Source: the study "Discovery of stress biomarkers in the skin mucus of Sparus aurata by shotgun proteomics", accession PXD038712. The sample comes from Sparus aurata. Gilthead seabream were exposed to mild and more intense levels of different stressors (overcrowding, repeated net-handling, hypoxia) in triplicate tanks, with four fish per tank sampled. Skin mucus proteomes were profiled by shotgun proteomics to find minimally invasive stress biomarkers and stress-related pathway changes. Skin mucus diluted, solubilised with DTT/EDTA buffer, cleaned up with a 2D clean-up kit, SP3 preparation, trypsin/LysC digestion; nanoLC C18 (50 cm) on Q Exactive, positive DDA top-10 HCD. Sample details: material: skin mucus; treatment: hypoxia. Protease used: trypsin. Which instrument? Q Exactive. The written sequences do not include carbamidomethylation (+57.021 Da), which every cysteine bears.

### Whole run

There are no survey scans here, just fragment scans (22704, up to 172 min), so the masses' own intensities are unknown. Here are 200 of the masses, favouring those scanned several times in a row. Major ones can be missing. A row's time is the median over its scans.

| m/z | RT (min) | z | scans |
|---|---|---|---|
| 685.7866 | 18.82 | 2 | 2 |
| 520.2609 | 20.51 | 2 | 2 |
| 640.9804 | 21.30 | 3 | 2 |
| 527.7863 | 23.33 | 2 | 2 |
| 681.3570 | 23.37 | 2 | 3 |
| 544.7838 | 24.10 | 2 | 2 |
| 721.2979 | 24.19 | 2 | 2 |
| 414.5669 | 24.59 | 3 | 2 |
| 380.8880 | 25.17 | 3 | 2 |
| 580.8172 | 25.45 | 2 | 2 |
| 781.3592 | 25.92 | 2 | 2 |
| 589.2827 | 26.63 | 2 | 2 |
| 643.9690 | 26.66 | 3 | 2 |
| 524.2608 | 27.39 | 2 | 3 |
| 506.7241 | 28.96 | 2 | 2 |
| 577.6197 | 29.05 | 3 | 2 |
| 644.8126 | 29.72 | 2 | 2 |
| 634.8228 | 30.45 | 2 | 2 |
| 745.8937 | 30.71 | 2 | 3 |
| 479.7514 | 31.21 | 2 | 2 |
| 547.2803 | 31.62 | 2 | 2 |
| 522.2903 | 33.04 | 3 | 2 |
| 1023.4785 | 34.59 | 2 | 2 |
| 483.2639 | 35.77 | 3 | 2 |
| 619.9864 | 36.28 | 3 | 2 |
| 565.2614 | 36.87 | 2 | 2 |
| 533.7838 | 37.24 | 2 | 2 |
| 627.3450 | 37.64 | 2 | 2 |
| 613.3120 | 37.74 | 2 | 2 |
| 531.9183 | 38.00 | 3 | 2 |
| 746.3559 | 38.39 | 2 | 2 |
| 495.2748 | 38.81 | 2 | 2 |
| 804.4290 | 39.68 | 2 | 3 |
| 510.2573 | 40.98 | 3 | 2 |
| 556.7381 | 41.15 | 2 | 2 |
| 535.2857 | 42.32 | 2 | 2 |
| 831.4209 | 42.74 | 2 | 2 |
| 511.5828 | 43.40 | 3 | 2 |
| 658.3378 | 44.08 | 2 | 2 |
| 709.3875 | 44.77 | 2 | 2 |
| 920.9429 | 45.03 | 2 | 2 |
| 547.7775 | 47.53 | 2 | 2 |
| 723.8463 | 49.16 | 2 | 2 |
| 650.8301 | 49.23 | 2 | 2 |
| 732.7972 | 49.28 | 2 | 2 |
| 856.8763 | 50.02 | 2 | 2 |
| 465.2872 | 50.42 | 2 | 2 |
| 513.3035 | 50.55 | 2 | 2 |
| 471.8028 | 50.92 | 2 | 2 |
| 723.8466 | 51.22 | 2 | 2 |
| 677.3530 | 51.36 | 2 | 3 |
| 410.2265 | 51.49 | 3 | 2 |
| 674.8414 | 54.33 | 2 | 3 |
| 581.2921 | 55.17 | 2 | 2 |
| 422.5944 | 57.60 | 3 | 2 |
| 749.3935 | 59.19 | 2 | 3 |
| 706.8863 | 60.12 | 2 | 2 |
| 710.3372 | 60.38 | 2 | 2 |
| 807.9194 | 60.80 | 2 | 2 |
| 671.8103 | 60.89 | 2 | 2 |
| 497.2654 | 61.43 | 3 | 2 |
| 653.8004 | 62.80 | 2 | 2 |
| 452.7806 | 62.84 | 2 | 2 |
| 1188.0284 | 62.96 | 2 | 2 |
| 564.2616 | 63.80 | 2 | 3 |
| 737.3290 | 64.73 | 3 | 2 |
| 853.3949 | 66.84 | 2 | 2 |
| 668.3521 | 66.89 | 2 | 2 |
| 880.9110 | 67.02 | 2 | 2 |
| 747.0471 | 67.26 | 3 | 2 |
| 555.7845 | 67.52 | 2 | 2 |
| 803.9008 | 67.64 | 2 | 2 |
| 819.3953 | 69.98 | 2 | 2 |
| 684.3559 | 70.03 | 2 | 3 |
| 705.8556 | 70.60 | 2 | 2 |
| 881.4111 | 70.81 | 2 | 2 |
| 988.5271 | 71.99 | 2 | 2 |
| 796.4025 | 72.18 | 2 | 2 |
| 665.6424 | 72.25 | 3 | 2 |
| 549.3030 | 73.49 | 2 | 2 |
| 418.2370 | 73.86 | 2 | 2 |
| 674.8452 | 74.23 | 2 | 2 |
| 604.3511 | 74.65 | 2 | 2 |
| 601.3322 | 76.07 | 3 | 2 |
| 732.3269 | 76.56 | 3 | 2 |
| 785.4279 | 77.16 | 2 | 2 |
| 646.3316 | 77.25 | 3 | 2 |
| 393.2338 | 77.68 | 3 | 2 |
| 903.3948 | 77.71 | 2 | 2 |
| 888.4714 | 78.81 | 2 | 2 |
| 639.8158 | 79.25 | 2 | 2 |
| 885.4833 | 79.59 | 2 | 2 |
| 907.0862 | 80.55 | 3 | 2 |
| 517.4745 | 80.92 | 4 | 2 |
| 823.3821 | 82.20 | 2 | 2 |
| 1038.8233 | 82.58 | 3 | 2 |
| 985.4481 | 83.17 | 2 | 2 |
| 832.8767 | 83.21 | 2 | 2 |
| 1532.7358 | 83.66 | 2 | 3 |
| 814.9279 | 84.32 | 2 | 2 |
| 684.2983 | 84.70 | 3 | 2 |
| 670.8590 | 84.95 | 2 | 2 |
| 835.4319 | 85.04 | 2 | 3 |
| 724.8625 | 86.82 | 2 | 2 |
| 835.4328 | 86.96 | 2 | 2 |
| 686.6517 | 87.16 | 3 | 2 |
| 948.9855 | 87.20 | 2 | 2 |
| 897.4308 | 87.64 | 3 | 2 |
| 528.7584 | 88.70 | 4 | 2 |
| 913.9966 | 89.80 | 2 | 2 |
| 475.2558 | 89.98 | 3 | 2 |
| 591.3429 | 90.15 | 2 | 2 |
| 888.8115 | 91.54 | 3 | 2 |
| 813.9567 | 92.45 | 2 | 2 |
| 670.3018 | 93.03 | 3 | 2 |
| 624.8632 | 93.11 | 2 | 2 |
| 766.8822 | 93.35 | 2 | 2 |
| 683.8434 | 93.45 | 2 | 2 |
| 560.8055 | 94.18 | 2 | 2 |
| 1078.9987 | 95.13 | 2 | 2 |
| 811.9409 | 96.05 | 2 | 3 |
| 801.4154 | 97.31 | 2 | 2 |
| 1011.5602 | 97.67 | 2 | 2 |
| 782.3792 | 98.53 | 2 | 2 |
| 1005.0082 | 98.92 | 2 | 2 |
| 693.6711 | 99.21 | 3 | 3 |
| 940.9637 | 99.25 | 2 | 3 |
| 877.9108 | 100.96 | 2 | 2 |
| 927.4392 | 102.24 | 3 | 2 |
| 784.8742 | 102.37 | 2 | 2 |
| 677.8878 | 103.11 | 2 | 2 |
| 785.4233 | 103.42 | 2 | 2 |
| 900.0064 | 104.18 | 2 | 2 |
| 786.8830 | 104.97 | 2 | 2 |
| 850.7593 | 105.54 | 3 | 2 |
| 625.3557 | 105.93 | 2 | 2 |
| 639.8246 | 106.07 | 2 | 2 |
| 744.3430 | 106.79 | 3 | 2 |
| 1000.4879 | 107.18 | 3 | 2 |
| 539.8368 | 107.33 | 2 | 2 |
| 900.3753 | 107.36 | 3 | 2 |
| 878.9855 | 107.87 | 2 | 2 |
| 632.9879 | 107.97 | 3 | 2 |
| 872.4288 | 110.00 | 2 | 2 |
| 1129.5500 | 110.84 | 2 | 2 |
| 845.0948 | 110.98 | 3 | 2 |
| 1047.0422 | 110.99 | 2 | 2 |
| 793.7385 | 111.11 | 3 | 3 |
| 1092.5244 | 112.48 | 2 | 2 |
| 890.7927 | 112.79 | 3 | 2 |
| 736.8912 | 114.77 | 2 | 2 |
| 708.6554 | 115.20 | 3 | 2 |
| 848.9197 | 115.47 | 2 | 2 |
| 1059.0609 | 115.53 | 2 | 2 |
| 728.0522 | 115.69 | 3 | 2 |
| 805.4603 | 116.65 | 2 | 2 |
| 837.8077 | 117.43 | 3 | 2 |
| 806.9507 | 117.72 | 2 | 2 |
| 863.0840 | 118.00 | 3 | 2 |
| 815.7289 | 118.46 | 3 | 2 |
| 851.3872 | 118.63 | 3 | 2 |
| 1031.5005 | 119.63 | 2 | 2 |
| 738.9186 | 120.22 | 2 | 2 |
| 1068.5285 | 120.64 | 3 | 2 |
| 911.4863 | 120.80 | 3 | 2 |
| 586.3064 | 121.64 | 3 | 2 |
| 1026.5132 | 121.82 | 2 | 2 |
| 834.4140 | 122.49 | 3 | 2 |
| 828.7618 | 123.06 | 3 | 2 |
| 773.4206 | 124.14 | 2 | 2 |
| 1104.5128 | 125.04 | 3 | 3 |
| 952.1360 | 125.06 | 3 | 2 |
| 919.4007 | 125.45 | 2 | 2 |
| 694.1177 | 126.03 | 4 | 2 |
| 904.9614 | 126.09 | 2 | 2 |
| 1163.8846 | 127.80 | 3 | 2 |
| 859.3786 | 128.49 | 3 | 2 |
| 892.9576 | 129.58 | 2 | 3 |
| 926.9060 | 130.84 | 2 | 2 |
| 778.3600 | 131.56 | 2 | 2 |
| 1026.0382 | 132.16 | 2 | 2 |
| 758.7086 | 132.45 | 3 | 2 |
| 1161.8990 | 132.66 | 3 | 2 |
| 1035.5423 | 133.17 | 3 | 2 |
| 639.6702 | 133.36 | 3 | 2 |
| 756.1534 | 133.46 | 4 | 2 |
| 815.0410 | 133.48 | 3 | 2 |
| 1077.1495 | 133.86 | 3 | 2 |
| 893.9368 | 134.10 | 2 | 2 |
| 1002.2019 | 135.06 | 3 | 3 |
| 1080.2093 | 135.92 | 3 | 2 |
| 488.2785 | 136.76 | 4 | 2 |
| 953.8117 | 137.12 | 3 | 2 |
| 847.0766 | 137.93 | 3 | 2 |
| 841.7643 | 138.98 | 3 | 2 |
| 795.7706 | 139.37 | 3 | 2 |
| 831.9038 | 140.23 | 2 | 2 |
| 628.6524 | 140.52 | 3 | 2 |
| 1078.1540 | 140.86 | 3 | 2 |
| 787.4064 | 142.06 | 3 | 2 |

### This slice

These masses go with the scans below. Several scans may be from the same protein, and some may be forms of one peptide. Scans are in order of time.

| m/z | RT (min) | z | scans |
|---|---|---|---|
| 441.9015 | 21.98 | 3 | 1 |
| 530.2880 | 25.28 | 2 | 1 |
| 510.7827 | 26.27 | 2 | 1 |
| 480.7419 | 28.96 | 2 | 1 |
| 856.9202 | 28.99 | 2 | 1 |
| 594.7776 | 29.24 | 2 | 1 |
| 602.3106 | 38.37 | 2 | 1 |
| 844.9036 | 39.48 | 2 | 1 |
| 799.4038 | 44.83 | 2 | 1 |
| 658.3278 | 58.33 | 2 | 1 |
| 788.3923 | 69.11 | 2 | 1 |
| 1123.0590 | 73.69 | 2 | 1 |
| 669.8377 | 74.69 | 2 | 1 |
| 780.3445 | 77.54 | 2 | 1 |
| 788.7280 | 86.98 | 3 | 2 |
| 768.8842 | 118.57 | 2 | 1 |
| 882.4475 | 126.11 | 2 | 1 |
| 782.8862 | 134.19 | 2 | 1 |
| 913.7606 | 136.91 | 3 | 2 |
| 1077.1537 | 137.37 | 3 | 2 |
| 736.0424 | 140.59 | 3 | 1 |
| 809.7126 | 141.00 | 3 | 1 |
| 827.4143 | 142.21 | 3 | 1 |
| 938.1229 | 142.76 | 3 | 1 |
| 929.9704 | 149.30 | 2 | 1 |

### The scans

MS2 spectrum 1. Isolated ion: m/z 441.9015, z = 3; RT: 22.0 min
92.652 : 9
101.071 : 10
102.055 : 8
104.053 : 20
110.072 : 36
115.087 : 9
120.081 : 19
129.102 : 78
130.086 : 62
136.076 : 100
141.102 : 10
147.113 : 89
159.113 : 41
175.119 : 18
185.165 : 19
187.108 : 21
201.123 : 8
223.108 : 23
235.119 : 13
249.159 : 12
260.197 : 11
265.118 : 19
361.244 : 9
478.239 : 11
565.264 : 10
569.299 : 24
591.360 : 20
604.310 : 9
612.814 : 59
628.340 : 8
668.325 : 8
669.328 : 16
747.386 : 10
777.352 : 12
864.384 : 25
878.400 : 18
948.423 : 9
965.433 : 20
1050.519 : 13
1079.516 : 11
First choice: VSYARPSSDTIK (99%)
Source protein: ELAV-like protein (ELAVL1, A0A671V947)
Fragment matches:
* 129.102 = y1-18
* 130.086 = y1-17
* 136.076 = immonium Y
* 147.113 = y1
* 159.113 = a2
* 187.108 = b2
* 260.197 = y2
* 361.244 = y3
* 478.239 = int SYAR
* 569.299 = y10^2
* 612.814 = y11^2
* 747.386 = y7

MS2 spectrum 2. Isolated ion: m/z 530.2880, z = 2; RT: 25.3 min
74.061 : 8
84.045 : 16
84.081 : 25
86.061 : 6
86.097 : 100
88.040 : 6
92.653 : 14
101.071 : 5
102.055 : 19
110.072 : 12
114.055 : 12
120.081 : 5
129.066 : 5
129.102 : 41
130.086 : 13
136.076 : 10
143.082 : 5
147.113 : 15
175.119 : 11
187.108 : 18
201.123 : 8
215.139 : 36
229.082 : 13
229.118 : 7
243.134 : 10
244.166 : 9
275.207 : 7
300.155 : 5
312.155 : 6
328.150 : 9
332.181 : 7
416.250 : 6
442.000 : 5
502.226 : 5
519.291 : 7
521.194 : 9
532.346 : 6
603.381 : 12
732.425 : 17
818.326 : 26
First choice: [+42.0106]-ADVEAASVKK (99%)
Source protein: a variant or close relative of H/ACA ribonucleoprotein complex subunit DKC1 (dkc1, A0A671YGE6)
Fragment matches:
* 84.045 = immonium E-18
* 84.081 = immonium K-17
* 86.061 = a1
* 88.040 = immonium D
* 102.055 = immonium E
* 114.055 = b1
* 129.102 = y1-18
* 130.086 = y1-17
* 147.113 = y1
* 229.082 = b2
* 275.207 = y2
* 300.155 = a3
* 328.150 = b3
* 416.250 = y8^2
* 532.346 = y5
* 603.381 = y6
* 732.425 = y7

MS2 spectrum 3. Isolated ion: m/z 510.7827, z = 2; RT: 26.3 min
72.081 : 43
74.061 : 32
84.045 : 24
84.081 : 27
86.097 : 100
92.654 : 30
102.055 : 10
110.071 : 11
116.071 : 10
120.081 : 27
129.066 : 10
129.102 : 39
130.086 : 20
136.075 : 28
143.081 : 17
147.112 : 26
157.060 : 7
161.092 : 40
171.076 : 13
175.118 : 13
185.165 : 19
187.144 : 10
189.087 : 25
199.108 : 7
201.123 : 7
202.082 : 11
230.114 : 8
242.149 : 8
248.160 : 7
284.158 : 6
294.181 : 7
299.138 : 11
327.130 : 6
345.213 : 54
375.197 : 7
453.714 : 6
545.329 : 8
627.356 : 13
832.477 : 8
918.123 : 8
First choice: TSSSLTVPTK (99%)
Source protein: Protein kinase C and casein kinase substrate in neurons 2 (PACSIN2, A0A671VY08)
Fragment matches:
* 72.081 = immonium V
* 74.061 = a1
* 84.081 = immonium K-17
* 86.097 = immonium L/I
* 129.102 = y1-18
* 130.086 = y1-17
* 147.112 = y1
* 161.092 = a2
* 171.076 = b2-18
* 189.087 = b2
* 199.108 = int PT
* 201.123 = int SL
* 248.160 = y2
* 345.213 = y3
* 545.329 = y5
* 832.477 = y8

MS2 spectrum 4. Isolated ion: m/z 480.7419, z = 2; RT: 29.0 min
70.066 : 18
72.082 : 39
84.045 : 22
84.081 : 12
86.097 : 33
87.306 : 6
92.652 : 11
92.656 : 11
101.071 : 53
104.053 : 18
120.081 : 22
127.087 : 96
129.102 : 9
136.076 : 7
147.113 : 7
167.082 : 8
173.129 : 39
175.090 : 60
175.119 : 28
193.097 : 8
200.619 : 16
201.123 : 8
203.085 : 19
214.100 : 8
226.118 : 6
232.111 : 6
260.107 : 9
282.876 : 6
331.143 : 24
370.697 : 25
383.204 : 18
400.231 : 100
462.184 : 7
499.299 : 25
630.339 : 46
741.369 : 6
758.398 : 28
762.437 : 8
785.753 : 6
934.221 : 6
First choice: AMQMVPQR (99%)
Source protein: Actinin alpha 4 (ACTN4, A0A671WKF9)
Fragment matches:
* 70.066 = immonium P
* 72.082 = immonium V
* 84.045 = immonium Q-17
* 101.071 = immonium Q
* 104.053 = immonium M
* 175.090 = a2
* 175.119 = y1
* 203.085 = b2
* 226.118 = int PQ
* 232.111 = int MQ-28
* 260.107 = int MQ
* 331.143 = b3
* 383.204 = y3-17
* 400.231 = y3
* 462.184 = b4
* 499.299 = y4
* 630.339 = y5
* 741.369 = y6-17
* 758.398 = y6

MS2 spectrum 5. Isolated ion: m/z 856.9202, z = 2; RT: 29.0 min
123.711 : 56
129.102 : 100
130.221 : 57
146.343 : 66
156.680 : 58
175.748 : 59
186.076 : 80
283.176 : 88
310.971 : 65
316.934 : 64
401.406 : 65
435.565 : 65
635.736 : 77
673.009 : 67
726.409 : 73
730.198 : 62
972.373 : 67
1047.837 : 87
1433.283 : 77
First choice: no confident match

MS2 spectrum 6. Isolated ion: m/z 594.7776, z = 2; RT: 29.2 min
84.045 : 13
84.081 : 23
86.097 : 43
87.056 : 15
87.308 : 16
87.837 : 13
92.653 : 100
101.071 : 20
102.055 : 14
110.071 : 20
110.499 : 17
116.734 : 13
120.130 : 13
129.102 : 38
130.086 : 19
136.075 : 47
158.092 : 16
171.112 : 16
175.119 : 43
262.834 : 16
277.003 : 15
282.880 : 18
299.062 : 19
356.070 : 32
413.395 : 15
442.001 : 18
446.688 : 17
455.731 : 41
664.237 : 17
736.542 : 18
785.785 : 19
First choice: no confident match

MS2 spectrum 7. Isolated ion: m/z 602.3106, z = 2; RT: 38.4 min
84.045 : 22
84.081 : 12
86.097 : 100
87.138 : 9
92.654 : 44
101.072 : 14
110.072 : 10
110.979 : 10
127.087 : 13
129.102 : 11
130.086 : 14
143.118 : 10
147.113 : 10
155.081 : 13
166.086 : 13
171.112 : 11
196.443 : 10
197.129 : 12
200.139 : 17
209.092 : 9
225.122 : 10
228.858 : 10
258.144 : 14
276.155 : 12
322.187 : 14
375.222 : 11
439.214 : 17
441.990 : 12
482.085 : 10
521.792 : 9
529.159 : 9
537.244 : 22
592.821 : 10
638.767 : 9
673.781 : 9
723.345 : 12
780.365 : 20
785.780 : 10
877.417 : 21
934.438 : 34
First choice: VGIGPGSVCTTR (90%)
Source protein: GMP reductase (GMPR2, A0A671UPA9)
Fragment matches:
* 86.097 = immonium L/I
* 129.102 = a2
* 439.214 = y8^2
* 537.244 = y4
* 723.345 = y6
* 780.365 = y7
* 877.417 = y8
* 934.438 = y9

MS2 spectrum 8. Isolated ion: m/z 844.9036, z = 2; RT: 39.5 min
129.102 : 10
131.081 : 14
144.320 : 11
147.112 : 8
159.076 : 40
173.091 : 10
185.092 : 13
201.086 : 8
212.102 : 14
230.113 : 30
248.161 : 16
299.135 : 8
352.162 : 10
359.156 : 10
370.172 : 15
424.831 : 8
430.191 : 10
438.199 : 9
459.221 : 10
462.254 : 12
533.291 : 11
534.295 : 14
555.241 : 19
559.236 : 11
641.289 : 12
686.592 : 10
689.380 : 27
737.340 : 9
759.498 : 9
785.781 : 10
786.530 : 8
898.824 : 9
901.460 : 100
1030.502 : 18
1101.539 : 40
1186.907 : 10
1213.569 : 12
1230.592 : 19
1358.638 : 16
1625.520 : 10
First choice: SAASAAAEPPASESEVSK (90%)
Source protein: RING-type domain-containing protein (scaf11, A0A671VV26)
Fragment matches:
* 129.102 = y1-18
* 131.081 = a2
* 147.112 = y1
* 159.076 = b2
* 212.102 = b3-18
* 230.113 = b3
* 299.135 = b4-18
* 370.172 = b5-18
* 459.221 = b6
* 462.254 = y4
* 641.289 = b8-18
* 1030.502 = y10
* 1213.569 = y12-17
* 1230.592 = y12

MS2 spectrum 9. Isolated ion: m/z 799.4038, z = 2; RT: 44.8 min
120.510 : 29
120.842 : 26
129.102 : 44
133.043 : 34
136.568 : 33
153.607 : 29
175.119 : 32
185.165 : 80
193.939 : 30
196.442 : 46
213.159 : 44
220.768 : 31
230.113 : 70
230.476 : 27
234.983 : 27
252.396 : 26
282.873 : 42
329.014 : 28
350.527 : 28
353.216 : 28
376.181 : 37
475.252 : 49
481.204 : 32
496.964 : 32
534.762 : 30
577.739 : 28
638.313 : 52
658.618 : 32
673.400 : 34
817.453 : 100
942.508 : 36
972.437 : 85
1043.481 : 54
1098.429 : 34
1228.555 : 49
First choice: VLRN[+0.9840]AAGNYYVNDK (80%); else VLRNAAGNYYVNDK at M+1 (10%)
Source protein: L-glutamate gamma-semialdehyde dehydrogenase (ALDH4A1, A0A671VPN3)
Fragment matches, assuming the first:
* 129.102 = y1-18
* 185.165 = a2
* 213.159 = b2
* 376.181 = y3
* 475.252 = y4
* 638.313 = y5
* 972.437 = y8
* 1043.481 = y9

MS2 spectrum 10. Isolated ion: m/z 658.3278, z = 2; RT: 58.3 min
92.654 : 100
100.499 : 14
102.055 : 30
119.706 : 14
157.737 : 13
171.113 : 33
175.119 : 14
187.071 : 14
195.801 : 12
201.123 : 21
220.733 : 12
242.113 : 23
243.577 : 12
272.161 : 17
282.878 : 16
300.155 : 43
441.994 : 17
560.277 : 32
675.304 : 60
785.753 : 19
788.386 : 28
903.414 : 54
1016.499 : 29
First choice: LGELDLDEQQR (99%)
Source protein: Dual specificity mitogen-activated protein kinase kinase 2 (MAP2K2, A0A671WQD6)
Fragment matches:
* 102.055 = immonium E
* 171.113 = b2
* 175.119 = y1
* 187.071 = int GE
* 272.161 = a3
* 300.155 = b3
* 560.277 = y4
* 675.304 = y5
* 788.386 = y6
* 903.414 = y7
* 1016.499 = y8

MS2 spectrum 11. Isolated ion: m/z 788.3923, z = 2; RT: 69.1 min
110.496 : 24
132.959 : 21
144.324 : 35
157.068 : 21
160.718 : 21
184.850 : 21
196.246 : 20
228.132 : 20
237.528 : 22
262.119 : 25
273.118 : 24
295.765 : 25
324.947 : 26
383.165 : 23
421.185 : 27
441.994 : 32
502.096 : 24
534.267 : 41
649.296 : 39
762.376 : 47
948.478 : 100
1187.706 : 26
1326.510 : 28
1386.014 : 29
First choice: GAGSQQVSVLDLGCGK (90%)
Source protein: mRNA cap guanine-N(7) methyltransferase (RNMT, A0A671UHD5)
Fragment matches:
* 228.132 = int QV
* 273.118 = b4
* 383.165 = b5-18
* 421.185 = y4
* 534.267 = y5
* 649.296 = y6
* 762.376 = y7
* 948.478 = y9

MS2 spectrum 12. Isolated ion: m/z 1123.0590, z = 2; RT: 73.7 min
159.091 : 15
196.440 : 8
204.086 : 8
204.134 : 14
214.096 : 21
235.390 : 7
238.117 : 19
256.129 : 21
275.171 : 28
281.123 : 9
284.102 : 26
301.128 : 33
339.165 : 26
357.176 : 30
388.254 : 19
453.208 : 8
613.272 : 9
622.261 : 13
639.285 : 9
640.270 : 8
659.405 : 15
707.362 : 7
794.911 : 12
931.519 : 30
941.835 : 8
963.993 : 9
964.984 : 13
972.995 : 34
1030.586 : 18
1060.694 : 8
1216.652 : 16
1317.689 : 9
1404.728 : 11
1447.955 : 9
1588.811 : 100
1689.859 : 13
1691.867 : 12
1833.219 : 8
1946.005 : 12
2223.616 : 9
First choice: WNPSATPSSTGEVGSQTGIIAGK (99%)
Source protein: Glycogen debranching enzyme (AGL, A0A671UFB2)
Fragment matches:
* 159.091 = immonium W
* 204.134 = y2
* 238.117 = int PSA-18
* 256.129 = int PSA
* 275.171 = y3
* 284.102 = b2-17
* 301.128 = b2
* 357.176 = int PSAT
* 388.254 = y4
* 639.285 = b6-18
* 640.270 = b6-17
* 659.405 = y7
* 794.911 = y17^2
* 931.519 = y10
* 963.993 = y21-18^2
* 972.995 = y21^2
* 1030.586 = y11
* 1216.652 = y13
* 1317.689 = y14
* 1404.728 = y15
* 1588.811 = y17
* 1689.859 = y18

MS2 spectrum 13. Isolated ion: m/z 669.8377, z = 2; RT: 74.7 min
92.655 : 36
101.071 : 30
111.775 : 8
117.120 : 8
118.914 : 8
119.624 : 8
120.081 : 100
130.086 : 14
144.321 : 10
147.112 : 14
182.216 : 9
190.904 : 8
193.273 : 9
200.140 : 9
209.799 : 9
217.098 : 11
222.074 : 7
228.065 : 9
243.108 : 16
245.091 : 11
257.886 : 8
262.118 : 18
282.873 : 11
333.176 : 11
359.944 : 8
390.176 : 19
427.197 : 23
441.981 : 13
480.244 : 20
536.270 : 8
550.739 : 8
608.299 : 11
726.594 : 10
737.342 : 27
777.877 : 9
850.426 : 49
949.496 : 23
First choice: FNQVLEQFGEK (99%)
Source protein: 26S proteasome non-ATPase regulatory subunit 3 (PSMD3, A0A671WHM3)
Fragment matches:
* 101.071 = immonium Q
* 120.081 = immonium F
* 130.086 = y1-17
* 147.112 = y1
* 243.108 = int NQ
* 245.091 = b2-17
* 262.118 = b2
* 333.176 = y3
* 390.176 = b3
* 480.244 = y4
* 608.299 = y5
* 737.342 = y6
* 850.426 = y7
* 949.496 = y8

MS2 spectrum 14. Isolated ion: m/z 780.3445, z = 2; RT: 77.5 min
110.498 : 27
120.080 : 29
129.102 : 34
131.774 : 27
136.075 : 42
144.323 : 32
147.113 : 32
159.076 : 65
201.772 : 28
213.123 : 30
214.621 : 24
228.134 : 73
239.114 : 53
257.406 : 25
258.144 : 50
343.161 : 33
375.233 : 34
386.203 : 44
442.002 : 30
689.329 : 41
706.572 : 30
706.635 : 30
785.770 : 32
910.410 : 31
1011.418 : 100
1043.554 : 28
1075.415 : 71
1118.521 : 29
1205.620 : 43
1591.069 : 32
First choice: SAVQVYCDM[+15.9949]DSLR (90%)
Source protein: a variant or close relative of Microfibril-associated glycoprotein 4-like (LOC115578174, A0A671WQ34)
Fragment matches:
* 136.075 = immonium Y
* 159.076 = b2
* 258.144 = b3
* 375.233 = y3
* 386.203 = b4
* 1011.418 = y8-64
* 1075.415 = y8

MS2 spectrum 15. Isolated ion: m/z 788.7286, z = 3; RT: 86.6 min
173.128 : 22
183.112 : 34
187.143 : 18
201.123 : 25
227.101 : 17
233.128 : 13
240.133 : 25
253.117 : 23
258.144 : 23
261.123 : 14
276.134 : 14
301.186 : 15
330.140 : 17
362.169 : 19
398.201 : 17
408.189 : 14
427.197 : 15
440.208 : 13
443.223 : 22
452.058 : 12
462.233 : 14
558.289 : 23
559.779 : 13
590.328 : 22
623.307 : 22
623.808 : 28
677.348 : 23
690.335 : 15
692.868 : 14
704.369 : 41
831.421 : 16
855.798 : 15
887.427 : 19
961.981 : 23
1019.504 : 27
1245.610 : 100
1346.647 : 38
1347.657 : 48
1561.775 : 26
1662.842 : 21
First choice: LSGANPYTTITPESIDNKWEK (99%)
Source protein: Actinin alpha 4 (ACTN4, A0A671WKF9)
Fragment matches:
* 173.128 = a2
* 183.112 = b2-18
* 201.123 = b2
* 227.101 = int PE
* 233.128 = int PY-28
* 240.133 = b3-18
* 258.144 = b3
* 261.123 = int PY
* 330.140 = int SGAN
* 362.169 = int PYT
* 443.223 = b5
* 462.233 = y3
* 590.328 = y4
* 623.307 = y10^2
* 623.808 = y10^2 13C
* 677.348 = int PYTTIT
* 704.369 = y5
* 831.421 = y14^2
* 887.427 = b9-18
* 1019.504 = y8
* 1245.610 = y10
* 1346.647 = y11
* 1347.657 = y11 13C

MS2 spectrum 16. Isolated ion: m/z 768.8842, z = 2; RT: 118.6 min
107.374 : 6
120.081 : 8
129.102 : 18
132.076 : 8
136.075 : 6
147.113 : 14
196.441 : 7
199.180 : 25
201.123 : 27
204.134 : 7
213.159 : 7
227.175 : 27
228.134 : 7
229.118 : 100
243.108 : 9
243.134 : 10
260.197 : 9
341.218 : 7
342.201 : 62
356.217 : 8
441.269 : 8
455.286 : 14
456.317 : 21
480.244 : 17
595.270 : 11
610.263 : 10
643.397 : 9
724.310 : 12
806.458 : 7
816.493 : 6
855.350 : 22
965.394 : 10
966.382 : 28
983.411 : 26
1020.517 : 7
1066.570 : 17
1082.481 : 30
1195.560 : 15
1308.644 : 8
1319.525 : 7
First choice: VELLVQMEDFEGK (99%)
Source protein: Microfibril-associated glycoprotein 4-like (LOC115578174, A0A671WQ34)
Fragment matches:
* 120.081 = immonium F
* 129.102 = y1-18
* 147.113 = y1
* 199.180 = int LL-28
* 201.123 = a2
* 204.134 = y2
* 213.159 = int LV
* 227.175 = int LL
* 228.134 = int VQ
* 229.118 = b2
* 243.134 = int EL
* 341.218 = int LVQ
* 342.201 = b3
* 356.217 = int ELL
* 455.286 = b4
* 480.244 = y4
* 595.270 = y5
* 724.310 = y6
* 855.350 = y7
* 965.394 = y8-18
* 966.382 = y8-17
* 983.411 = y8
* 1082.481 = y9
* 1195.560 = y10
* 1308.644 = y11

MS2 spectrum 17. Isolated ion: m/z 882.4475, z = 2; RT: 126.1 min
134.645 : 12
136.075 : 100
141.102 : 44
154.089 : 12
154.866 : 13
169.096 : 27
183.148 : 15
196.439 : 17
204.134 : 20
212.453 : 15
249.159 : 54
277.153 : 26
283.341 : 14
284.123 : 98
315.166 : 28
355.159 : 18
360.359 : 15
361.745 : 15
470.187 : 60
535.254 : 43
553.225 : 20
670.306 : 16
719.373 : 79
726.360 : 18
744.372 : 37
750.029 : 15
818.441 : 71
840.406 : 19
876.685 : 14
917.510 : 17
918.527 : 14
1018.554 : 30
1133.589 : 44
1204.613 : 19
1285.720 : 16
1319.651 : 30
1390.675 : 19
First choice: LYPADADTVVAIMAEGK (99%)
Source protein: Malignant T-cell-amplified sequence (MCTS2, A0A671WDS0)
Fragment matches:
* 136.075 = immonium Y
* 141.102 = int PA-28
* 169.096 = int PA
* 204.134 = y2
* 249.159 = a2
* 277.153 = b2
* 284.123 = int PAD
* 315.166 = y3-18
* 355.159 = int PADA
* 470.187 = int PADAD
* 535.254 = y5
* 719.373 = y7
* 744.372 = y15^2
* 818.441 = y8
* 917.510 = y9
* 1018.554 = y10
* 1133.589 = y11
* 1204.613 = y12
* 1319.651 = y13
* 1390.675 = y14

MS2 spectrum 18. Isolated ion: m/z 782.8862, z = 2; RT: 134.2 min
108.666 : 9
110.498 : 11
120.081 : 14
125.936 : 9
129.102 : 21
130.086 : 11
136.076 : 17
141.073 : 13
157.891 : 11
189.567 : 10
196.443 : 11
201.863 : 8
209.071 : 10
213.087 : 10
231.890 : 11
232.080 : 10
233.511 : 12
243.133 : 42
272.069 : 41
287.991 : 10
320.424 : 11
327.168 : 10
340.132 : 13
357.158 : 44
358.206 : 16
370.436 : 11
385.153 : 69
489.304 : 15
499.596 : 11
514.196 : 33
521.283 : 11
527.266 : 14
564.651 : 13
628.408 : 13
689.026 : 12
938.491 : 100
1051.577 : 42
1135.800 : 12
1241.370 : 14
First choice: CQ[-17.0265]LEISFNTLQTK (40%)
Source protein: Actinin alpha 4 (ACTN4, A0A671WKF9), if the peptide is right
Fragment matches:
* 120.081 = immonium F
* 129.102 = y1-18
* 130.086 = y1-17
* 243.133 = int LE
* 272.069 = b2
* 357.158 = a3
* 358.206 = y3-18
* 385.153 = b3
* 489.304 = y4
* 514.196 = b4
* 938.491 = y8
* 1051.577 = y9

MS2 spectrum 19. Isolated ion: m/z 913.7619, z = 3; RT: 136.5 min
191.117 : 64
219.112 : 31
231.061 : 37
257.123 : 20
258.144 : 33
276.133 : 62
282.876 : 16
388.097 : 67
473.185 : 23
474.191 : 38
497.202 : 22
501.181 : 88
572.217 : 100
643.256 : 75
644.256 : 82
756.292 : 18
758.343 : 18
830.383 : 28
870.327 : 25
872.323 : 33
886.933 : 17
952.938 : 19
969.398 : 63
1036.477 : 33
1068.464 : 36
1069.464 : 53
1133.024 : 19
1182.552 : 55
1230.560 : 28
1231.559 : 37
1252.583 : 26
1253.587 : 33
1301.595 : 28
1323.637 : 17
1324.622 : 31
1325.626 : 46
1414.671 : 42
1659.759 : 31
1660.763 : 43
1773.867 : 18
First choice: AFGAGADFVMLGGMLAGHSESGGETIEK (90%)
Source protein: GMP reductase (GMPR2, A0A671UPA9)
Fragment matches:
* 191.117 = a2
* 219.112 = b2
* 257.123 = int GAGA
* 258.144 = y2-18
* 276.133 = b3
* 830.383 = y17^2
* 886.933 = y18^2
* 1036.477 = y10
* 1133.024 = y22^2
* 1230.560 = y12
* 1231.559 = y12 13C
* 1252.583 = y26-17^2
* 1301.595 = y13
* 1414.671 = y14
* 1659.759 = y17
* 1660.763 = y17 13C

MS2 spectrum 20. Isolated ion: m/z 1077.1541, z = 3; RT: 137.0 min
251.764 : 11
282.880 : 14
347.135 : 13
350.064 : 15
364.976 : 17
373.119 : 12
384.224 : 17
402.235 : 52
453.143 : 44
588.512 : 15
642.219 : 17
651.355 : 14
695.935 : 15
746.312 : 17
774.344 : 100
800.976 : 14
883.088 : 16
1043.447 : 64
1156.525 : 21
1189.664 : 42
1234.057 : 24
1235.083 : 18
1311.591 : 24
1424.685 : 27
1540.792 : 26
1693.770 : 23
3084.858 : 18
First choice: no reliable match

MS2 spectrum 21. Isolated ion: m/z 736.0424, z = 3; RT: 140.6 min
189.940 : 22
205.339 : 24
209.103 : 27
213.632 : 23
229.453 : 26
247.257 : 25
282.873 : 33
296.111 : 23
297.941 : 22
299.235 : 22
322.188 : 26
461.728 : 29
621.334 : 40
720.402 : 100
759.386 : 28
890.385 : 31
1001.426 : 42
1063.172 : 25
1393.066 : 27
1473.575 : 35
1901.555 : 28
First choice: AHLLADVIQNIQSDSQYYK (90%)
Source protein: m7GpppX diphosphatase (DCPS, A0A671Y491)
Fragment matches:
* 209.103 = b2
* 322.188 = b3
* 621.334 = b6
* 720.402 = b7
* 890.385 = y7
* 1001.426 = y8-17

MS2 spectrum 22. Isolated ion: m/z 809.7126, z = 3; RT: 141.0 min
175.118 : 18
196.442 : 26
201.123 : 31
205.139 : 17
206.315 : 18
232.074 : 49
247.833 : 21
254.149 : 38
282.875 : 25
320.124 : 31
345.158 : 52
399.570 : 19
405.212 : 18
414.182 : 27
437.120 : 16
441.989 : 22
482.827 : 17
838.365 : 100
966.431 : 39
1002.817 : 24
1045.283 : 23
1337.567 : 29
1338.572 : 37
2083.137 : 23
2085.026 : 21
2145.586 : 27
First choice: ACLISLGFDIANDAQGENEFSR (90%)
Source protein: a variant or close relative of Actinin, alpha 1 (ACTN1, A0A671YEA6)
Fragment matches:
* 175.118 = y1
* 232.074 = b2
* 320.124 = int GFD
* 345.158 = b3
* 405.212 = int SLGF
* 838.365 = y7
* 966.431 = y8
* 1337.567 = y12
* 1338.572 = y12 13C

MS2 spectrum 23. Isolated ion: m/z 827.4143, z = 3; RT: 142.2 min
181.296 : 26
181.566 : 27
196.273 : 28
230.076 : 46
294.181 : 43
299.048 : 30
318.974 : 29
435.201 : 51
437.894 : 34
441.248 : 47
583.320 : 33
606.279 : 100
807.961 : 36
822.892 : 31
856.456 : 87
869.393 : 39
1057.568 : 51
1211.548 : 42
First choice: PMFHQLDINDVNSITTAAAFFK (90%)
Source protein: carbonyl reductase (NADPH) (K7P680)
Fragment matches:
* 230.076 = int ND
* 294.181 = y2
* 435.201 = b7^2
* 441.248 = y3
* 583.320 = y5
* 606.279 = b10^2
* 856.456 = y8
* 869.393 = b7
* 1211.548 = b10

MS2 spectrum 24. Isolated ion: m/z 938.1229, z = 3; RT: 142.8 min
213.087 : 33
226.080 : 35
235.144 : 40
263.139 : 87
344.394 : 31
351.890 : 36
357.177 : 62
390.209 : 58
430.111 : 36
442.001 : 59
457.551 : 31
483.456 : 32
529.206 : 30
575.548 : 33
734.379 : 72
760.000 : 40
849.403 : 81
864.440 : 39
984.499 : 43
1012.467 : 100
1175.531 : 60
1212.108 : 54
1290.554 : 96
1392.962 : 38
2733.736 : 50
First choice: VEQIAAIAQELNELDYYDSASVNTR (90%)
Source protein: Actinin alpha 4 (ACTN4, A0A671WKF9)
Fragment matches:
* 357.177 = b3
* 390.209 = y3
* 734.379 = y7
* 849.403 = y8
* 1012.467 = y9
* 1175.531 = y10
* 1290.554 = y11

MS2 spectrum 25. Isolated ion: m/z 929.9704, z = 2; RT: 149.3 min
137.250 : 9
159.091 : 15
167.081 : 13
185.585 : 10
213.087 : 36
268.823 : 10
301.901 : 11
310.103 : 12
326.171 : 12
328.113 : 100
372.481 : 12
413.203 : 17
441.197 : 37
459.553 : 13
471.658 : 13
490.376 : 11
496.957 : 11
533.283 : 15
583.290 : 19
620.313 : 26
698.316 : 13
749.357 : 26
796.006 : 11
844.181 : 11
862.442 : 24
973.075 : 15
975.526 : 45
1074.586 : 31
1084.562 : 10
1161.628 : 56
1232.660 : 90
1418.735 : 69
First choice: DPDLWASVLLESNPFR (99%)
Source protein: Clathrin heavy chain (cltca, A0A671V0B5)
Fragment matches:
* 159.091 = immonium W
* 213.087 = b2
* 310.103 = b3-18
* 326.171 = int PDL
* 328.113 = b3
* 413.203 = a4
* 441.197 = b4
* 533.283 = y4
* 583.290 = int PDLWA
* 620.313 = y5
* 698.316 = b6
* 749.357 = y6
* 862.442 = y7
* 975.526 = y8
* 1074.586 = y9
* 1161.628 = y10
* 1232.660 = y11
* 1418.735 = y12

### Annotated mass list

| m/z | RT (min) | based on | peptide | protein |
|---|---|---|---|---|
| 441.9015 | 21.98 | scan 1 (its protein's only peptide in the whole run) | VSYARPSSDTIK | ELAVL1 (rests on one peptide) |
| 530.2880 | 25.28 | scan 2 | [+42.0106]-ADVEAASVKK | a variant or close relative of dkc1 |
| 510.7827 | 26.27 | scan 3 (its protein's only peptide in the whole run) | TSSSLTVPTK | PACSIN2 (rests on one peptide) |
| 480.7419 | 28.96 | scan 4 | AMQMVPQR | ACTN4 |
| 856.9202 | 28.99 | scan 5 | unknown | - |
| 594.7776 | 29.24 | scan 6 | unknown | - |
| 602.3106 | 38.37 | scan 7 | VGIGPGSVCTTR | GMPR2 |
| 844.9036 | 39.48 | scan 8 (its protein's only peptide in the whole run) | SAASAAAEPPASESEVSK | scaf11 (rests on one peptide) |
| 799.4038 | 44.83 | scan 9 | VLRN[+0.9840]AAGNYYVNDK (uncertain) | ALDH4A1 |
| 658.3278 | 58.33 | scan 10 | LGELDLDEQQR | MAP2K2 |
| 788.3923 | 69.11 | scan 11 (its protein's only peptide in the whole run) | GAGSQQVSVLDLGCGK | RNMT (rests on one peptide) |
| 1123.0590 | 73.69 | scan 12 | WNPSATPSSTGEVGSQTGIIAGK | AGL |
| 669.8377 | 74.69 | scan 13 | FNQVLEQFGEK | PSMD3 |
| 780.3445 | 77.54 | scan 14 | SAVQVYCDM[+15.9949]DSLR | a variant or close relative of Microfibril-associated glycoprotein 4-like (A0A671WQ34) |
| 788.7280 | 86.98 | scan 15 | LSGANPYTTITPESIDNKWEK | ACTN4 |
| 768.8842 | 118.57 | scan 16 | VELLVQMEDFEGK | Microfibril-associated glycoprotein 4-like (A0A671WQ34) |
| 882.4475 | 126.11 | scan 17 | LYPADADTVVAIMAEGK | MCTS2 |
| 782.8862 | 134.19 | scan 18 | CQ[-17.0265]LEISFNTLQTK (only a guess) | ACTN4, if the peptide is right |
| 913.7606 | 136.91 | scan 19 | AFGAGADFVMLGGMLAGHSESGGETIEK | GMPR2 |
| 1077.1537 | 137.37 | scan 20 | unknown | - |
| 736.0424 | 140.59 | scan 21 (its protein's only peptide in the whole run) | AHLLADVIQNIQSDSQYYK | DCPS (rests on one peptide) |
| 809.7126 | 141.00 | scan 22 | ACLISLGFDIANDAQGENEFSR | a variant or close relative of ACTN1 |
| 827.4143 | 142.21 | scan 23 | PMFHQLDINDVNSITTAAAFFK | carbonyl reductase (NADPH) (K7P680) |
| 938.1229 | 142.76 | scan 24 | VEQIAAIAQELNELDYYDSASVNTR | ACTN4 |
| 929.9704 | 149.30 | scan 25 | DPDLWASVLLESNPFR | cltca |

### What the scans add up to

- Scans 4, 15 and 24: 3 peptides of Actinin alpha 4 (ACTN4, A0A671WKF9). These scans cover residues 438-462 and 573-601 of its 814 residues. Scan 18 may belong here too.
- Scans 7 and 19: 2 peptides of GMP reductase (GMPR2, A0A671UPA9). These scans cover residues 199-210 and 252-279 of its 369 residues.
- Scans 14 and 16: 2 peptides of Microfibril-associated glycoprotein 4-like (LOC115578174, A0A671WQ34) or of its close relatives.